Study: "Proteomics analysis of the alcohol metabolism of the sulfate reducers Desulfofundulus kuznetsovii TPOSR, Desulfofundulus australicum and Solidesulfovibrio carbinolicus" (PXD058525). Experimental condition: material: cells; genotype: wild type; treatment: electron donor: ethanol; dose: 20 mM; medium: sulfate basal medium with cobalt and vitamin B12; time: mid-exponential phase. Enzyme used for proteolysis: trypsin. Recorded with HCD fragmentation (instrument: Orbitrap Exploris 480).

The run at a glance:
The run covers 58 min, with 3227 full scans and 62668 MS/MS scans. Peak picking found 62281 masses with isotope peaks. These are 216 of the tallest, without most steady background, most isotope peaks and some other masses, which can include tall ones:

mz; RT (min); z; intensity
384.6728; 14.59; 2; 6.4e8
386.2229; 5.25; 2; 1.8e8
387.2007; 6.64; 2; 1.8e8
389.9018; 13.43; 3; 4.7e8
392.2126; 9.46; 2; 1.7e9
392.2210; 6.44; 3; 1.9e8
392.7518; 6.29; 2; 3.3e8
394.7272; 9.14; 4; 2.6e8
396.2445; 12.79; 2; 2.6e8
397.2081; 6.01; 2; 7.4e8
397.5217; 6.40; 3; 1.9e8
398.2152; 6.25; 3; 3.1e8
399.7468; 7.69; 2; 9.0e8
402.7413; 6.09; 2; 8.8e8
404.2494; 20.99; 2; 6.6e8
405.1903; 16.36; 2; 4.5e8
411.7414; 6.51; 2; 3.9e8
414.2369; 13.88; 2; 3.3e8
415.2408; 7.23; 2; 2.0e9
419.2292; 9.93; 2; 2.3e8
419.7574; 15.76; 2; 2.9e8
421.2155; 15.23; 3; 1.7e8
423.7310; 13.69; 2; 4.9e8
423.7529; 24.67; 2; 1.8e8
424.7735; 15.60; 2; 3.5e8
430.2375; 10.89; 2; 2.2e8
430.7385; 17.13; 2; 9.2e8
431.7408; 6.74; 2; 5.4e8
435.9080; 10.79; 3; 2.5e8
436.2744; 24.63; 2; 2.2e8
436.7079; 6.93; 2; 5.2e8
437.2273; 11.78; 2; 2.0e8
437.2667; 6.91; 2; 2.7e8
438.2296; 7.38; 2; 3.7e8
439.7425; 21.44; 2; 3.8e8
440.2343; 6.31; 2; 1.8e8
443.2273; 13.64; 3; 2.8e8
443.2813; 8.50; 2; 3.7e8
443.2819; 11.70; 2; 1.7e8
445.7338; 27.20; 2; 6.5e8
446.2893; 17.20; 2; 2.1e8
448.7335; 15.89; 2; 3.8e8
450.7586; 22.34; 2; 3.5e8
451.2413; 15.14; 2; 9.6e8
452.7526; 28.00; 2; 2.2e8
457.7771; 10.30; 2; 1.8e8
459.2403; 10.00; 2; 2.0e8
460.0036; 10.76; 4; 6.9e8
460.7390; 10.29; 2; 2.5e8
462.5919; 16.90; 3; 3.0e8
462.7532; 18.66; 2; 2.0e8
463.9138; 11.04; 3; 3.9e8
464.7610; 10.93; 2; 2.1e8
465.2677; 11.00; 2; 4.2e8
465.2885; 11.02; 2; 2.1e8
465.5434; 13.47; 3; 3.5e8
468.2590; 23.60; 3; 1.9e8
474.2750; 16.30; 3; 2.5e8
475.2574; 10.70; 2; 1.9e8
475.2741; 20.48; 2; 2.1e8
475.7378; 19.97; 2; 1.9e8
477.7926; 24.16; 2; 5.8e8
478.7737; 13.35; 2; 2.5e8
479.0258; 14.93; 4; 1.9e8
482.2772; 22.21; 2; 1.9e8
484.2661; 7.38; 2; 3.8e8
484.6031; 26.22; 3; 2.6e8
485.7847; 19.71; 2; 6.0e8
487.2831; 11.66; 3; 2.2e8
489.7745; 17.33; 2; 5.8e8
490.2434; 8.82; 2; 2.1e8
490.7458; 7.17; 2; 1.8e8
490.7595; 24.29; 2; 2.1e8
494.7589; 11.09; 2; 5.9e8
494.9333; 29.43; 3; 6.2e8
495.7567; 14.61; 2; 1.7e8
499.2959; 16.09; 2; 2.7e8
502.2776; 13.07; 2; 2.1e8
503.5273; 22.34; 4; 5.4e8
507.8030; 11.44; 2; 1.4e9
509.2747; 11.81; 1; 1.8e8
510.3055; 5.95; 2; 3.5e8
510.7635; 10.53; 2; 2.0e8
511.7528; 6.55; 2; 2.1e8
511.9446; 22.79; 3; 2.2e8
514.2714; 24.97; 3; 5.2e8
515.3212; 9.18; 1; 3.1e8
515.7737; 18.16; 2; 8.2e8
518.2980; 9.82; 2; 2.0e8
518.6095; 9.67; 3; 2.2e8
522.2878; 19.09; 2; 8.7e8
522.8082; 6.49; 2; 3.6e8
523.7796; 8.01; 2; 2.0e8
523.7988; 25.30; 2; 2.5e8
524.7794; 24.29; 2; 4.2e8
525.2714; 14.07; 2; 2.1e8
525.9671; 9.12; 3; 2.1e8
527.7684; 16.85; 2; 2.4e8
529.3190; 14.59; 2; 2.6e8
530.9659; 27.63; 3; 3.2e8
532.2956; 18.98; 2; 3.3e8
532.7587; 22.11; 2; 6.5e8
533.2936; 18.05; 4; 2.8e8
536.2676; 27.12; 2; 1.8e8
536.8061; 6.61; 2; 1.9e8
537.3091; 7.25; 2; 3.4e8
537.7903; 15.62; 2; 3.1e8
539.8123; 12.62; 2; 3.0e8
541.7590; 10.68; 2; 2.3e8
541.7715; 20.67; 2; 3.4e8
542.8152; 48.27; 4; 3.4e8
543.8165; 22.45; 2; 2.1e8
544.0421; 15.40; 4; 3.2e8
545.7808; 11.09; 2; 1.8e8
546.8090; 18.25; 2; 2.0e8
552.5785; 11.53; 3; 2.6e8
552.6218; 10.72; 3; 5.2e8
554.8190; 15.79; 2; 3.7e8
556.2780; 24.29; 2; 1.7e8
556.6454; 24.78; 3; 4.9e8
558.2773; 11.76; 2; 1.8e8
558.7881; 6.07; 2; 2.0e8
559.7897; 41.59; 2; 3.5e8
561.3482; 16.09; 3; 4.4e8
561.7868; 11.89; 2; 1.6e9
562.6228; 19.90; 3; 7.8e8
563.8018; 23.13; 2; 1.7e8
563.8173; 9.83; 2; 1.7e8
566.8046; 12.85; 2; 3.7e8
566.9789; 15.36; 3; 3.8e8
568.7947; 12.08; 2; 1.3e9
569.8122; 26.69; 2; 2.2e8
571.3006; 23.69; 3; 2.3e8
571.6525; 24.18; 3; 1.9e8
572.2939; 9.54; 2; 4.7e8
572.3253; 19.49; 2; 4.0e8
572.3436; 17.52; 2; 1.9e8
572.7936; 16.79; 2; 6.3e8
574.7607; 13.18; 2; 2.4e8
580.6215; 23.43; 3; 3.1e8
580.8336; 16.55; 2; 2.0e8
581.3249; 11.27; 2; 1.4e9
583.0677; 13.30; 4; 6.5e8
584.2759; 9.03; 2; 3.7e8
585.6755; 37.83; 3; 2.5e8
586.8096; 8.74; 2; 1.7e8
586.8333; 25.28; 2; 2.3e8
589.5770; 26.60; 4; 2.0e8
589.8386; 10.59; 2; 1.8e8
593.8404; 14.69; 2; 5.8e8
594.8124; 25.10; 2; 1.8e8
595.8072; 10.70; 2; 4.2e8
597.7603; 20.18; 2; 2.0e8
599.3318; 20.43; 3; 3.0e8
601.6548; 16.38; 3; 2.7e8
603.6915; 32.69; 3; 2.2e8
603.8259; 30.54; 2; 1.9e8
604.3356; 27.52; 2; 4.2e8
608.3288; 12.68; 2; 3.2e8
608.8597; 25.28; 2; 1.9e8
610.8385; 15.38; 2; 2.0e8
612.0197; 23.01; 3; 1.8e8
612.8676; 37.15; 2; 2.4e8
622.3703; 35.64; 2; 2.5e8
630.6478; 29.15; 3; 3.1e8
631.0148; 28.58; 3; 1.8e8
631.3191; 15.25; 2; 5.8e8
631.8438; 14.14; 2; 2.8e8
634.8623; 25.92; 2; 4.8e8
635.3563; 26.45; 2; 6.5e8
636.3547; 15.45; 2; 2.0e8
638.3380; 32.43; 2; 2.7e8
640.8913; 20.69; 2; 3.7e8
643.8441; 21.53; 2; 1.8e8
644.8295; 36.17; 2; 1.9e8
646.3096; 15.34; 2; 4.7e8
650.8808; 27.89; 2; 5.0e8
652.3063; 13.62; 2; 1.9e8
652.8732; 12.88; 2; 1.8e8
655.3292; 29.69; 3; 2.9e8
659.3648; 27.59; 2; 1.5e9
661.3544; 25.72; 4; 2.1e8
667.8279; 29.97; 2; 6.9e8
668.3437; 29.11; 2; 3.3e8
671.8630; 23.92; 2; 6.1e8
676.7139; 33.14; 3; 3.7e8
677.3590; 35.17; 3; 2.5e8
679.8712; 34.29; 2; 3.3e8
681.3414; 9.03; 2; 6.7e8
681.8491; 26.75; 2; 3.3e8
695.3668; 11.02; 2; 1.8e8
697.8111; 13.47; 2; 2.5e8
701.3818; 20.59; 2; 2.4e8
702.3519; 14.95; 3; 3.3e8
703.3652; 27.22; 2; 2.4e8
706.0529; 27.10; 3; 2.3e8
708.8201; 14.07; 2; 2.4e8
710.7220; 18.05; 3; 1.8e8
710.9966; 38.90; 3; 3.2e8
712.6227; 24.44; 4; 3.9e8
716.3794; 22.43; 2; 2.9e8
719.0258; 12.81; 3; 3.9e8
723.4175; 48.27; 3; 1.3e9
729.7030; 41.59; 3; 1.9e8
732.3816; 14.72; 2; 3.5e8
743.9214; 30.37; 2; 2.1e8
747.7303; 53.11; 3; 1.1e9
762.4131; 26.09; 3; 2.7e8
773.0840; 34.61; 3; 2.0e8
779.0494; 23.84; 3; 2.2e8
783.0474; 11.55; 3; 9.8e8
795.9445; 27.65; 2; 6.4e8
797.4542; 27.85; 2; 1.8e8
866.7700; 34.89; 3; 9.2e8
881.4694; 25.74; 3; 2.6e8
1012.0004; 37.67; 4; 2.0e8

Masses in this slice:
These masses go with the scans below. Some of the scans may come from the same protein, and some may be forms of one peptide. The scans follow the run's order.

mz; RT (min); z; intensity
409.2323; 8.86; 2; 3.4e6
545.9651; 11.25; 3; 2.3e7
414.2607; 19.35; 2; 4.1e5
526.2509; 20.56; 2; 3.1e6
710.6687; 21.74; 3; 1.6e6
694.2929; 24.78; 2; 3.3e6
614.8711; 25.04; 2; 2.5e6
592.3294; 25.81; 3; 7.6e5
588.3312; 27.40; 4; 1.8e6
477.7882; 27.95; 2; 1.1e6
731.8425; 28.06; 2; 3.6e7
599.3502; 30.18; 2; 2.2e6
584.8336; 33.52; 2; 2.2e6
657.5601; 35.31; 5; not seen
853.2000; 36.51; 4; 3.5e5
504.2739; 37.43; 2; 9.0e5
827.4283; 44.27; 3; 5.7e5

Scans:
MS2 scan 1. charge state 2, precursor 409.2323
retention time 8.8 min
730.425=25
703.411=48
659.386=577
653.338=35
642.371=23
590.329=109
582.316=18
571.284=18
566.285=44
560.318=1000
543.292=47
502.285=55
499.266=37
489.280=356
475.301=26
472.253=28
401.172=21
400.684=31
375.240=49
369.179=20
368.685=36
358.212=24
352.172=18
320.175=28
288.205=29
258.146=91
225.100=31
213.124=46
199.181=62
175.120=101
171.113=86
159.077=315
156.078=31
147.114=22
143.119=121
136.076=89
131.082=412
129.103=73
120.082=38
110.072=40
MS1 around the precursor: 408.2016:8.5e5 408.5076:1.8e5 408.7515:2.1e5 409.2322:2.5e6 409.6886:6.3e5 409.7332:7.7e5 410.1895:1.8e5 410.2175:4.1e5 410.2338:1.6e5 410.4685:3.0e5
Proposed peptide: SAVANSLR [0.99]
Explained peaks: 131.082 = a2; 143.119 = int. AV-28; 159.077 = b2; 171.113 = int. AV; 175.120 = y1; 258.146 = b3; 288.205 = y2; 358.212 = y3-17; 375.240 = y3; 472.253 = y4-17; 489.280 = y4; 543.292 = y5-17; 560.318 = y5; 659.386 = y6; 730.425 = y7

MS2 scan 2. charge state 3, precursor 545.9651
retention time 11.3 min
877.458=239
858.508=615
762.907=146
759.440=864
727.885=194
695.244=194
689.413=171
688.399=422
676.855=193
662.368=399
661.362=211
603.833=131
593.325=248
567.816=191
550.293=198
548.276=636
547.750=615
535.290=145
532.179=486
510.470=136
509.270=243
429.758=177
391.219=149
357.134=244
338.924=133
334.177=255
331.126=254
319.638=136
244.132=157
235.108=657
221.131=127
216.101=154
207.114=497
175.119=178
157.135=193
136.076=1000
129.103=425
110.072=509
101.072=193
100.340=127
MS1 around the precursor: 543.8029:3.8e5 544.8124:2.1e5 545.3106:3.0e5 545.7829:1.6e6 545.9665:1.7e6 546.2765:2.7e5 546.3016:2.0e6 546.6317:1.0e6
Proposed peptide: none found

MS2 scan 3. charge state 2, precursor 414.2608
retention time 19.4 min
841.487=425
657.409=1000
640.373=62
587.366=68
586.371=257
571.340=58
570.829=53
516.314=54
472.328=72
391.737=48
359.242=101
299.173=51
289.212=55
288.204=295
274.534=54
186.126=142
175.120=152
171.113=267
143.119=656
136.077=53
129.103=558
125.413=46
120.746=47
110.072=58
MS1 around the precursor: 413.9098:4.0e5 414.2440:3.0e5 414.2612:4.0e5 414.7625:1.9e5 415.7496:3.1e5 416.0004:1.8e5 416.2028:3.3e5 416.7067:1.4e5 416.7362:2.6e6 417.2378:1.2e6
Proposed peptide: AVANLLAR [0.99]
Explained peaks: 143.119 = a2; 171.113 = b2; 175.120 = y1; 299.173 = int. ANL; 359.242 = y3; 472.328 = y4; 586.371 = y5; 657.409 = y6

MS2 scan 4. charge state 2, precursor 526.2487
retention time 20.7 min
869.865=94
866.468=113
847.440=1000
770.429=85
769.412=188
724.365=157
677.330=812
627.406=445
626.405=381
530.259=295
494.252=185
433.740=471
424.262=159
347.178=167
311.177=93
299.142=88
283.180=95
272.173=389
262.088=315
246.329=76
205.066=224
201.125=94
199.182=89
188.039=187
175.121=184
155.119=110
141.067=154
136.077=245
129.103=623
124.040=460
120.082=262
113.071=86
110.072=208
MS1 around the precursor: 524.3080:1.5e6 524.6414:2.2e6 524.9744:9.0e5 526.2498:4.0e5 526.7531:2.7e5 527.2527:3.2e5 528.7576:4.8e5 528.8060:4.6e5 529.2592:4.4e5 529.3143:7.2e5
Proposed peptide: GM[Oxidation]GLFEEPR [0.99]
Explained peaks: 120.082 = immonium F; 141.067 = b2-64; 175.121 = y1; 205.066 = b2; 262.088 = b3; 272.173 = y2; 494.252 = precursor-64^2; 530.259 = y4; 677.330 = y5; 847.440 = y7

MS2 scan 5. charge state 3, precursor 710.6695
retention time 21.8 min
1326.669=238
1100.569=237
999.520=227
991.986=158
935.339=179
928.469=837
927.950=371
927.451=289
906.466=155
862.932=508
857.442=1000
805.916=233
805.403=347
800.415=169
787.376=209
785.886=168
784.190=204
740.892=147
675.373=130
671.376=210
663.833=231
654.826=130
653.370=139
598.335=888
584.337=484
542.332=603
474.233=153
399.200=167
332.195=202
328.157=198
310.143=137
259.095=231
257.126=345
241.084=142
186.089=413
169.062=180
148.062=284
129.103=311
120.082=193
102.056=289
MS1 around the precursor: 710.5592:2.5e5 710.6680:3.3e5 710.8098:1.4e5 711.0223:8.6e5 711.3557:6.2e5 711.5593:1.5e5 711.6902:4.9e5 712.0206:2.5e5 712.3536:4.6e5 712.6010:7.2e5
Proposed peptide: RTTDLRQNPLPGMEDEEE [0.90]
Explained peaks: 102.056 = immonium E; 148.062 = y1; 259.095 = y2-18; 474.233 = b4; 598.335 = b10^2; 675.373 = b12^2; 740.892 = b13^2; 805.403 = b14^2; 862.932 = b15^2; 927.451 = b16^2; 927.950 = b16^2 iso1; 935.339 = y8; 991.986 = b17^2

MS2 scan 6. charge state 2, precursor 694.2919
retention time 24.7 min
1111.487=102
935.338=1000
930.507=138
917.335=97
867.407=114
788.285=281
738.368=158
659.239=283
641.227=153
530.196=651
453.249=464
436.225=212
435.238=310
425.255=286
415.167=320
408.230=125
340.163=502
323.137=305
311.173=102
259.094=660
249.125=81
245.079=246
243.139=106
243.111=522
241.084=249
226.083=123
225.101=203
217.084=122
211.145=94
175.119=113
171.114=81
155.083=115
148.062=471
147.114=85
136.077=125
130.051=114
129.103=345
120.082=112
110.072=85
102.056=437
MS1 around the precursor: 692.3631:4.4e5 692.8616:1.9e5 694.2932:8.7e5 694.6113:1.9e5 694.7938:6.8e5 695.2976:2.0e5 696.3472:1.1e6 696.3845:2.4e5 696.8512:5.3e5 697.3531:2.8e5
Proposed peptide: QNPLPGMEDEEE [0.99]
Explained peaks: 102.056 = immonium E; 130.051 = y1-18; 148.062 = y1; 155.083 = int. PG; 211.145 = int. PL; 217.084 = int. ED-28; 225.101 = b2-18; 226.083 = b2-17; 243.111 = b2; 245.079 = int. ED; 259.094 = y2-18; 323.137 = b3-17; 340.163 = b3; 415.167 = int. PGME; 425.255 = a4; 435.238 = b4-18; 436.225 = b4-17; 453.249 = b4; 530.196 = int. PGMED; 659.239 = int. PGMEDE; 738.368 = b7; 867.407 = b8; 917.335 = y8-18; 935.338 = y8; 1111.487 = b10

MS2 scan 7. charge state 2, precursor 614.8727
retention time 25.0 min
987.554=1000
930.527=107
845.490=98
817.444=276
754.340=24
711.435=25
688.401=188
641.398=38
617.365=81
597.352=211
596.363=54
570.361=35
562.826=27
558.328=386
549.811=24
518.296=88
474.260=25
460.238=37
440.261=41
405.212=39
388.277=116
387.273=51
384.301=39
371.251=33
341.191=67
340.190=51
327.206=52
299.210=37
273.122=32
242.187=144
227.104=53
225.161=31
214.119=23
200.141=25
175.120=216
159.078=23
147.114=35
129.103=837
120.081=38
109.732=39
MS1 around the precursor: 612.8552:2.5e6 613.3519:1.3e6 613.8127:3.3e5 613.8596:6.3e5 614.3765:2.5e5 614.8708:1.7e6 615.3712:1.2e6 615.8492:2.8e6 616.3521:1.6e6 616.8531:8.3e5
Proposed peptide: LKGLEAVLTER [0.99]
Explained peaks: 175.120 = y1; 225.161 = b2-17; 242.187 = b2; 299.210 = b3; 405.212 = y3; 518.296 = y4; 549.811 = y10-17^2; 558.328 = y10^2; 617.365 = y5; 688.401 = y6; 817.444 = y7; 930.527 = y8; 987.554 = y9
Likely also present: SANIGFAGPGVIK (2+), giving 147.114 = y1; 159.078 = b2; 273.122 = b3; 570.361 = y6; 641.398 = y7; 845.490 = y9

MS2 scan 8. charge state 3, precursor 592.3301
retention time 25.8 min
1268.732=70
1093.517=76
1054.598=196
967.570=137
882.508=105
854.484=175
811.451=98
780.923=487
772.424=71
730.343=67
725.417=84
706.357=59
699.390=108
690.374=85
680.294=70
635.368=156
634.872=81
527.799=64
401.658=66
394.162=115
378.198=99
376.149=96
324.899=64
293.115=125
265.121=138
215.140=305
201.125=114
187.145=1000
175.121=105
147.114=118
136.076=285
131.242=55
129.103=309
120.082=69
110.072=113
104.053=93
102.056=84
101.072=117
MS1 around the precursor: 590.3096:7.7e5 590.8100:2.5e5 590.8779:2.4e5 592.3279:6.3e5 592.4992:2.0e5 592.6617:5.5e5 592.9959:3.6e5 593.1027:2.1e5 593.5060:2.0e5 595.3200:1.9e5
Proposed peptide: TLYETLSLEEKAHLK [0.99]
Explained peaks: 102.056 = immonium E; 110.072 = immonium H; 129.103 = y1-18; 136.076 = immonium Y; 147.114 = y1; 187.145 = a2; 201.125 = int. LS; 215.140 = b2; 265.121 = int. YE-28; 293.115 = int. YE; 378.198 = b3; 394.162 = int. YET; 527.799 = y9^2; 634.872 = y11^2; 690.374 = y12-18^2; 699.390 = y12^2; 725.417 = y6; 772.424 = y13-17^2; 780.923 = y13^2; 854.484 = y7; 967.570 = y8; 1054.598 = y9; 1268.732 = y11

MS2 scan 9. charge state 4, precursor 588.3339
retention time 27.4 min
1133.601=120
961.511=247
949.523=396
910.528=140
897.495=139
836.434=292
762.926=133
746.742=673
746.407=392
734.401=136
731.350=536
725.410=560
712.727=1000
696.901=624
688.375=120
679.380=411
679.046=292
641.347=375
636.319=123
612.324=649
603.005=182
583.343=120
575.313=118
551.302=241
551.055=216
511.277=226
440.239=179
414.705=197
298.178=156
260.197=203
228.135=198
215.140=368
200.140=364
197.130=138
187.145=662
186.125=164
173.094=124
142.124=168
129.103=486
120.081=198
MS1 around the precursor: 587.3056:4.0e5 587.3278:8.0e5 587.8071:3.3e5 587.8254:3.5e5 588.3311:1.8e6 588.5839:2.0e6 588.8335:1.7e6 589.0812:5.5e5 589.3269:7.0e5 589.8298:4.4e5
Proposed peptide: LTTLDEAVRADLAAGKLTAGHAR [0.90]
Explained peaks: 173.094 = int. TA; 186.125 = int. GK; 187.145 = a2; 197.130 = b2-18; 215.140 = b2; 298.178 = b3-18; 440.239 = y4; 511.277 = y5; 583.343 = y12^2; 603.005 = y18^3; 612.324 = y6; 641.347 = y19^3; 679.046 = y20^3; 679.380 = y20^3 iso1; 712.727 = y21^3; 725.410 = y7; 746.407 = y22^3; 746.742 = y22^3 iso1; 910.528 = y9; 961.511 = y19^2

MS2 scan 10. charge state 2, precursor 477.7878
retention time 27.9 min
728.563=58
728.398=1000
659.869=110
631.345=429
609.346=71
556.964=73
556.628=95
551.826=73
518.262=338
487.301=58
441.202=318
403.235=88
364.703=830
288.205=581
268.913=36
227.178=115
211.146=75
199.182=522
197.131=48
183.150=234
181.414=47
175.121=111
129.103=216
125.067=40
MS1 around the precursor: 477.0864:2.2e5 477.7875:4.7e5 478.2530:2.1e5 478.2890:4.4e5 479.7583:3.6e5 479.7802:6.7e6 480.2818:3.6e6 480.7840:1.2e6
Proposed peptide: LLPLDDIR [0.99]
Explained peaks: 175.121 = y1; 183.150 = int. LP-28; 199.182 = a2; 211.146 = int. LP; 227.178 = b2; 288.205 = y2; 364.703 = y6^2; 403.235 = y3; 441.202 = int. PLDD; 518.262 = y4; 631.345 = y5; 728.398 = y6

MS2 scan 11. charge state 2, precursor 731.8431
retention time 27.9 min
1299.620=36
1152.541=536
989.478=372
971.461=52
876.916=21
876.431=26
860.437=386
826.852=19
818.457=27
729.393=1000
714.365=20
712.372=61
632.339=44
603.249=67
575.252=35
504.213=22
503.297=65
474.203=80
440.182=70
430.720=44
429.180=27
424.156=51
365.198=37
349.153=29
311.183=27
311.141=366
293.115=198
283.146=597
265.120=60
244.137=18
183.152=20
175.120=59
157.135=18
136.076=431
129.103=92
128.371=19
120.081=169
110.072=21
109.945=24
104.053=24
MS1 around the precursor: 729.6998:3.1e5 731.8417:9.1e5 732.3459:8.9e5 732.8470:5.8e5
Proposed peptide: YFYEMPENTIR [0.99]
Explained peaks: 104.053 = immonium M; 120.081 = immonium F; 136.076 = immonium Y; 175.120 = y1; 265.120 = int. YE-28; 283.146 = a2; 293.115 = int. YE; 311.141 = b2; 365.198 = y6^2; 424.156 = int. YEM; 430.720 = y7^2; 440.182 = int. FYE; 474.203 = b3; 503.297 = y4; 575.252 = a4; 603.249 = b4; 632.339 = y5; 712.372 = y6-17; 729.393 = y6; 860.437 = y7; 971.461 = y8-18; 989.478 = y8; 1152.541 = y9; 1299.620 = y10

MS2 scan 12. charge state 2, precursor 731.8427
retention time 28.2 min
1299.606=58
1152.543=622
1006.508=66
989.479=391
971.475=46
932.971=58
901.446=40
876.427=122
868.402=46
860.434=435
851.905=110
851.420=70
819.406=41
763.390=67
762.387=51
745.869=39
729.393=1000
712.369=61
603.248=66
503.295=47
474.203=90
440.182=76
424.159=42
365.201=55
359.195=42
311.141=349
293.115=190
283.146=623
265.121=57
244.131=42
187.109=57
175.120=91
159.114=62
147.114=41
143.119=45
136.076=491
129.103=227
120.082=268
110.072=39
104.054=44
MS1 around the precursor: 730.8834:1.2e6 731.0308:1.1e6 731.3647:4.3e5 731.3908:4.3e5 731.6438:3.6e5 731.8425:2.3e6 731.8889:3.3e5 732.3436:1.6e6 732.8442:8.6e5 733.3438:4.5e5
The same precursor as scan 11 and at about the same time. Recurring here: that scan's y1, y4, y6, y6^2, y7, y8, y9 and y10.
Proposed peptide: YFYEMPENTIR [0.99]
Explained peaks: 104.054 = immonium M; 120.082 = immonium F; 136.076 = immonium Y; 175.120 = y1; 265.121 = int. YE-28; 283.146 = a2; 293.115 = int. YE; 311.141 = b2; 365.201 = y6^2; 424.159 = int. YEM; 440.182 = int. FYE; 474.203 = b3; 503.295 = y4; 603.248 = b4; 712.369 = y6-17; 729.393 = y6; 860.434 = y7; 971.475 = y8-18; 989.479 = y8; 1152.543 = y9; 1299.606 = y10

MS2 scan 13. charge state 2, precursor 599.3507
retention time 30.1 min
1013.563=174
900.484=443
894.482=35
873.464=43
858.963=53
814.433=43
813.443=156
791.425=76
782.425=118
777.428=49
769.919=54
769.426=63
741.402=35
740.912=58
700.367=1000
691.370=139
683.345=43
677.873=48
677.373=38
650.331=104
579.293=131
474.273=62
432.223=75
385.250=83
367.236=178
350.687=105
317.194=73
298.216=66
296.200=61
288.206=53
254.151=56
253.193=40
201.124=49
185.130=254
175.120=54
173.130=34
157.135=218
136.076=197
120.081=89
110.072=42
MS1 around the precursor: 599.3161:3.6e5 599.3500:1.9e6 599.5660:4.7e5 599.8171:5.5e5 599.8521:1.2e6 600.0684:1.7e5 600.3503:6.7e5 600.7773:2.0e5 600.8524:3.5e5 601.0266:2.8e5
Proposed peptide: ALLSLPEGELR [0.99]
Explained peaks: 157.135 = a2; 173.130 = int. LS-28; 175.120 = y1; 185.130 = b2; 201.124 = int. LS; 288.206 = y2; 298.216 = b3; 350.687 = y6^2; 367.236 = b4-18; 385.250 = b4; 474.273 = y4; 683.345 = y6-17; 700.367 = y6; 813.443 = y7; 900.484 = y8; 1013.563 = y9
Likely also present: RVEIAPGFRPEEVTYAFDAAR (4+), giving 317.194 = y3; 432.223 = y4; 579.293 = y5; 650.331 = y6

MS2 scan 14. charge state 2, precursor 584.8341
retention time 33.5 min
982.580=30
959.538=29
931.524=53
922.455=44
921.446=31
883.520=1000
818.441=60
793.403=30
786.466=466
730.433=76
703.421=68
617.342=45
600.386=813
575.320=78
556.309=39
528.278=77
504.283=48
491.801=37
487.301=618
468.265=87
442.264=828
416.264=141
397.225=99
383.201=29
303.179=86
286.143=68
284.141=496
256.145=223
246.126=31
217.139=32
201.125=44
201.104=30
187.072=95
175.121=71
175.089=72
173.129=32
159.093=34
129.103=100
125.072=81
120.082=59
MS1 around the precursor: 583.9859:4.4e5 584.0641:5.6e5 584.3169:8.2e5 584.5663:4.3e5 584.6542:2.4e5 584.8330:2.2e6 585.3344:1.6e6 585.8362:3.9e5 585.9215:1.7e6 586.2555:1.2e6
Proposed peptide: ADVPWIAIAGR [0.99]
Explained peaks: 159.093 = immonium W; 175.121 = y1; 187.072 = b2; 256.145 = int. PW-28; 284.141 = int. PW; 286.143 = b3; 303.179 = y3; 397.225 = int. PWI; 416.264 = y4; 442.264 = y8^2; 468.265 = int. PWIA; 487.301 = y5; 491.801 = y9^2; 600.386 = y6; 786.466 = y7; 883.520 = y8; 982.580 = y9
Likely also present: WADKVGGDISIM[Oxidation]LLDKASLER (4+), giving 504.283 = y4; 575.320 = y5; 818.441 = y7; 931.524 = y8

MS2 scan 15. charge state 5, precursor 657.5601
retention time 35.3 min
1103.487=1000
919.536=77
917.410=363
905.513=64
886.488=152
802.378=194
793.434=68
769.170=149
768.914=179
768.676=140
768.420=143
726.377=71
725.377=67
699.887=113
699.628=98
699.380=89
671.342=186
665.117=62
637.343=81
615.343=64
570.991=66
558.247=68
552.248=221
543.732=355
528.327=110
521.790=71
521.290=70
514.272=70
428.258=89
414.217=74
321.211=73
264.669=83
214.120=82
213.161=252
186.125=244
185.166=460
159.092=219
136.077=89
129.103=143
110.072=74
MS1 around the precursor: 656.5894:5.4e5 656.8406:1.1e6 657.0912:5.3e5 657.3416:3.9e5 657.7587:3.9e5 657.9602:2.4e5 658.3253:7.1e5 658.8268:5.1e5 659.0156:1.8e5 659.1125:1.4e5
Proposed peptide: NVYLHPLSGLDEHNLIADLKGVEDIPKGAR [0.90]
Explained peaks: 110.072 = immonium H; 136.077 = immonium Y; 186.125 = a2; 214.120 = b2; 264.669 = y5^2; 321.211 = y6^2; 414.217 = int. YLH; 428.258 = y12^3; 521.290 = y10^2; 521.790 = y10^2 iso1; 528.327 = y5; 768.420 = y21^3; 886.488 = y25^3

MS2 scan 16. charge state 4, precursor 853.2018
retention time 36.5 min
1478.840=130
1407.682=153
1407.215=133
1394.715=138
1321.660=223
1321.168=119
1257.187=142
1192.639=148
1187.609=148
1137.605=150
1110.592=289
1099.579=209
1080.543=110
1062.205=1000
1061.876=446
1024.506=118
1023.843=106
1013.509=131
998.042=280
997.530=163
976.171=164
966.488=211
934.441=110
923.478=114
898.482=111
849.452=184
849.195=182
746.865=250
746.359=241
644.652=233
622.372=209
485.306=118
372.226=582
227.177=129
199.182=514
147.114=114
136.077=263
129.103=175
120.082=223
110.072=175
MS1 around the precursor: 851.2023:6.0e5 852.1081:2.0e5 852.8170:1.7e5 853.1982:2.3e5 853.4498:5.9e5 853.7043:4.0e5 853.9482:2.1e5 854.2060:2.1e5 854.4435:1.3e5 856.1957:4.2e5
Proposed peptide: LLDAARPGEITLLDVRMEPEYEEFHLPGAK [0.99]
Explained peaks: 110.072 = immonium H; 120.082 = immonium F; 129.103 = y1-18; 136.077 = immonium Y; 147.114 = y1; 199.182 = a2; 227.177 = b2; 372.226 = y4; 485.306 = y5; 622.372 = y6; 644.652 = y16^3; 898.482 = y8; 923.478 = b9; 966.488 = y16^2; 976.171 = y25^3; 997.530 = b18^2; 1013.509 = b26^3; 1061.876 = y28^3; 1062.205 = y28^3 iso1; 1080.543 = y18^2; 1099.579 = y29^3; 1110.592 = b20^2; 1137.605 = b11; 1187.609 = y20^2; 1321.168 = b23^2; 1321.660 = b23^2 iso1; 1394.715 = b24^2; 1478.840 = b14

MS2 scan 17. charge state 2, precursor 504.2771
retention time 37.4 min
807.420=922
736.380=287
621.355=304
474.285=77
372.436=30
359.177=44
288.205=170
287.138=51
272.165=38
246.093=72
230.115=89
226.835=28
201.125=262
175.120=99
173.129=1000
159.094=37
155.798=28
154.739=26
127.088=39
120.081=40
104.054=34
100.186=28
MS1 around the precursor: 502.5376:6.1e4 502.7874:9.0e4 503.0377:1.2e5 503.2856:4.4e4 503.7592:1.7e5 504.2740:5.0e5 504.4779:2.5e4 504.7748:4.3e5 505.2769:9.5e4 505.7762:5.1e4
Proposed peptide: SLADFWIR [0.90]
Explained peaks: 120.081 = immonium F; 159.094 = immonium W; 173.129 = a2; 175.120 = y1; 201.125 = b2; 272.165 = b3; 288.205 = y2; 474.285 = y3; 621.355 = y4; 736.380 = y5; 807.420 = y6

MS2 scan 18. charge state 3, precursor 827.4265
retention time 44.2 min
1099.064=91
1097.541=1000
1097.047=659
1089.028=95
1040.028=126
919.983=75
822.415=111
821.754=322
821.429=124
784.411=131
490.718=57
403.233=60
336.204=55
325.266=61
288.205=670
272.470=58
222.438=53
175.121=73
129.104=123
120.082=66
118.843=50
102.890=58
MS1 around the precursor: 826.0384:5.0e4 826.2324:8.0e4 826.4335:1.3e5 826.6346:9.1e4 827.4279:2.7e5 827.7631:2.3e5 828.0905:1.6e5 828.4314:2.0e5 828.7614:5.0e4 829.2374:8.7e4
Proposed peptide: unidentified

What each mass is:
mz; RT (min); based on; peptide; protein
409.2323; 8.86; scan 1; SAVANSLR; Chromosome partitioning protein ParB (A0A4P6HF54)
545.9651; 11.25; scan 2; no label; -
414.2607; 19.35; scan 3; AVANLLAR; Sulfurtransferase (A0A4P6HRK8)
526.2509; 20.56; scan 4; GM[Oxidation]GLFEEPR; Menaquinol oxidoreductase (A0A4P6HUG8)
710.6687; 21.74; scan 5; RTTDLRQNPLPGMEDEEE; Menaquinol oxidoreductase (A0A4P6HUG8)
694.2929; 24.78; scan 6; QNPLPGMEDEEE; Menaquinol oxidoreductase (A0A4P6HUG8)
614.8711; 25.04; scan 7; LKGLEAVLTER; Chromosome partitioning protein ParB (A0A4P6HF54)
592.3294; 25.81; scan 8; TLYETLSLEEKAHLK; Sulfurtransferase (A0A4P6HRK8)
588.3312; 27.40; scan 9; LTTLDEAVRADLAAGKLTAGHAR; Chromosome partitioning protein ParB (A0A4P6HF54)
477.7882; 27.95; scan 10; LLPLDDIR; Chromosome partitioning protein ParB (A0A4P6HF54)
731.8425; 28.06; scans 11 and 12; YFYEMPENTIR; Menaquinol oxidoreductase (A0A4P6HUG8)
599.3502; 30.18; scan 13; ALLSLPEGELR; Chromosome partitioning protein ParB (A0A4P6HF54)
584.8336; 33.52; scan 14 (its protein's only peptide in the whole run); ADVPWIAIAGR; Precorrin-8X methylmutase (A0A4P6HP15) (rests on one peptide)
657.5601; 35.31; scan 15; NVYLHPLSGLDEHNLIADLKGVEDIPKGAR; Uncharacterized protein (A0A4P6HM17)
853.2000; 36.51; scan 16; LLDAARPGEITLLDVRMEPEYEEFHLPGAK; Sulfurtransferase (A0A4P6HRK8)
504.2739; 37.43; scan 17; SLADFWIR; Uncharacterized protein (A0A4P6HM17)
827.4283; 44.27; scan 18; no label; -

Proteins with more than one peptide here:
- Scans 1, 7, 9, 10 and 13: 5 peptides of Chromosome partitioning protein ParB (C3Y92_00075, A0A4P6HF54, Solidesulfovibrio carbinolicus). These scans cover residues 31-38, 160-201 and 254-264 of its 308 residues.
- Scans 3, 8 and 16: 3 peptides of Sulfurtransferase (C3Y92_12190, A0A4P6HRK8, Solidesulfovibrio carbinolicus). These scans cover residues 20-49 and 251-273 of its 277 residues.
- Scans 4, 5, 6, 11 and 12: 4 peptides of Menaquinol oxidoreductase (C3Y92_18540, A0A4P6HUG8, Solidesulfovibrio carbinolicus). These scans cover residues 406-414, 423-433 and 520-537 of its 537 residues.
- Scans 15 and 17: 2 peptides of Uncharacterized protein (C3Y92_13890, A0A4P6HM17, Solidesulfovibrio carbinolicus). These scans cover residues 35-64 and 107-114 of its 228 residues.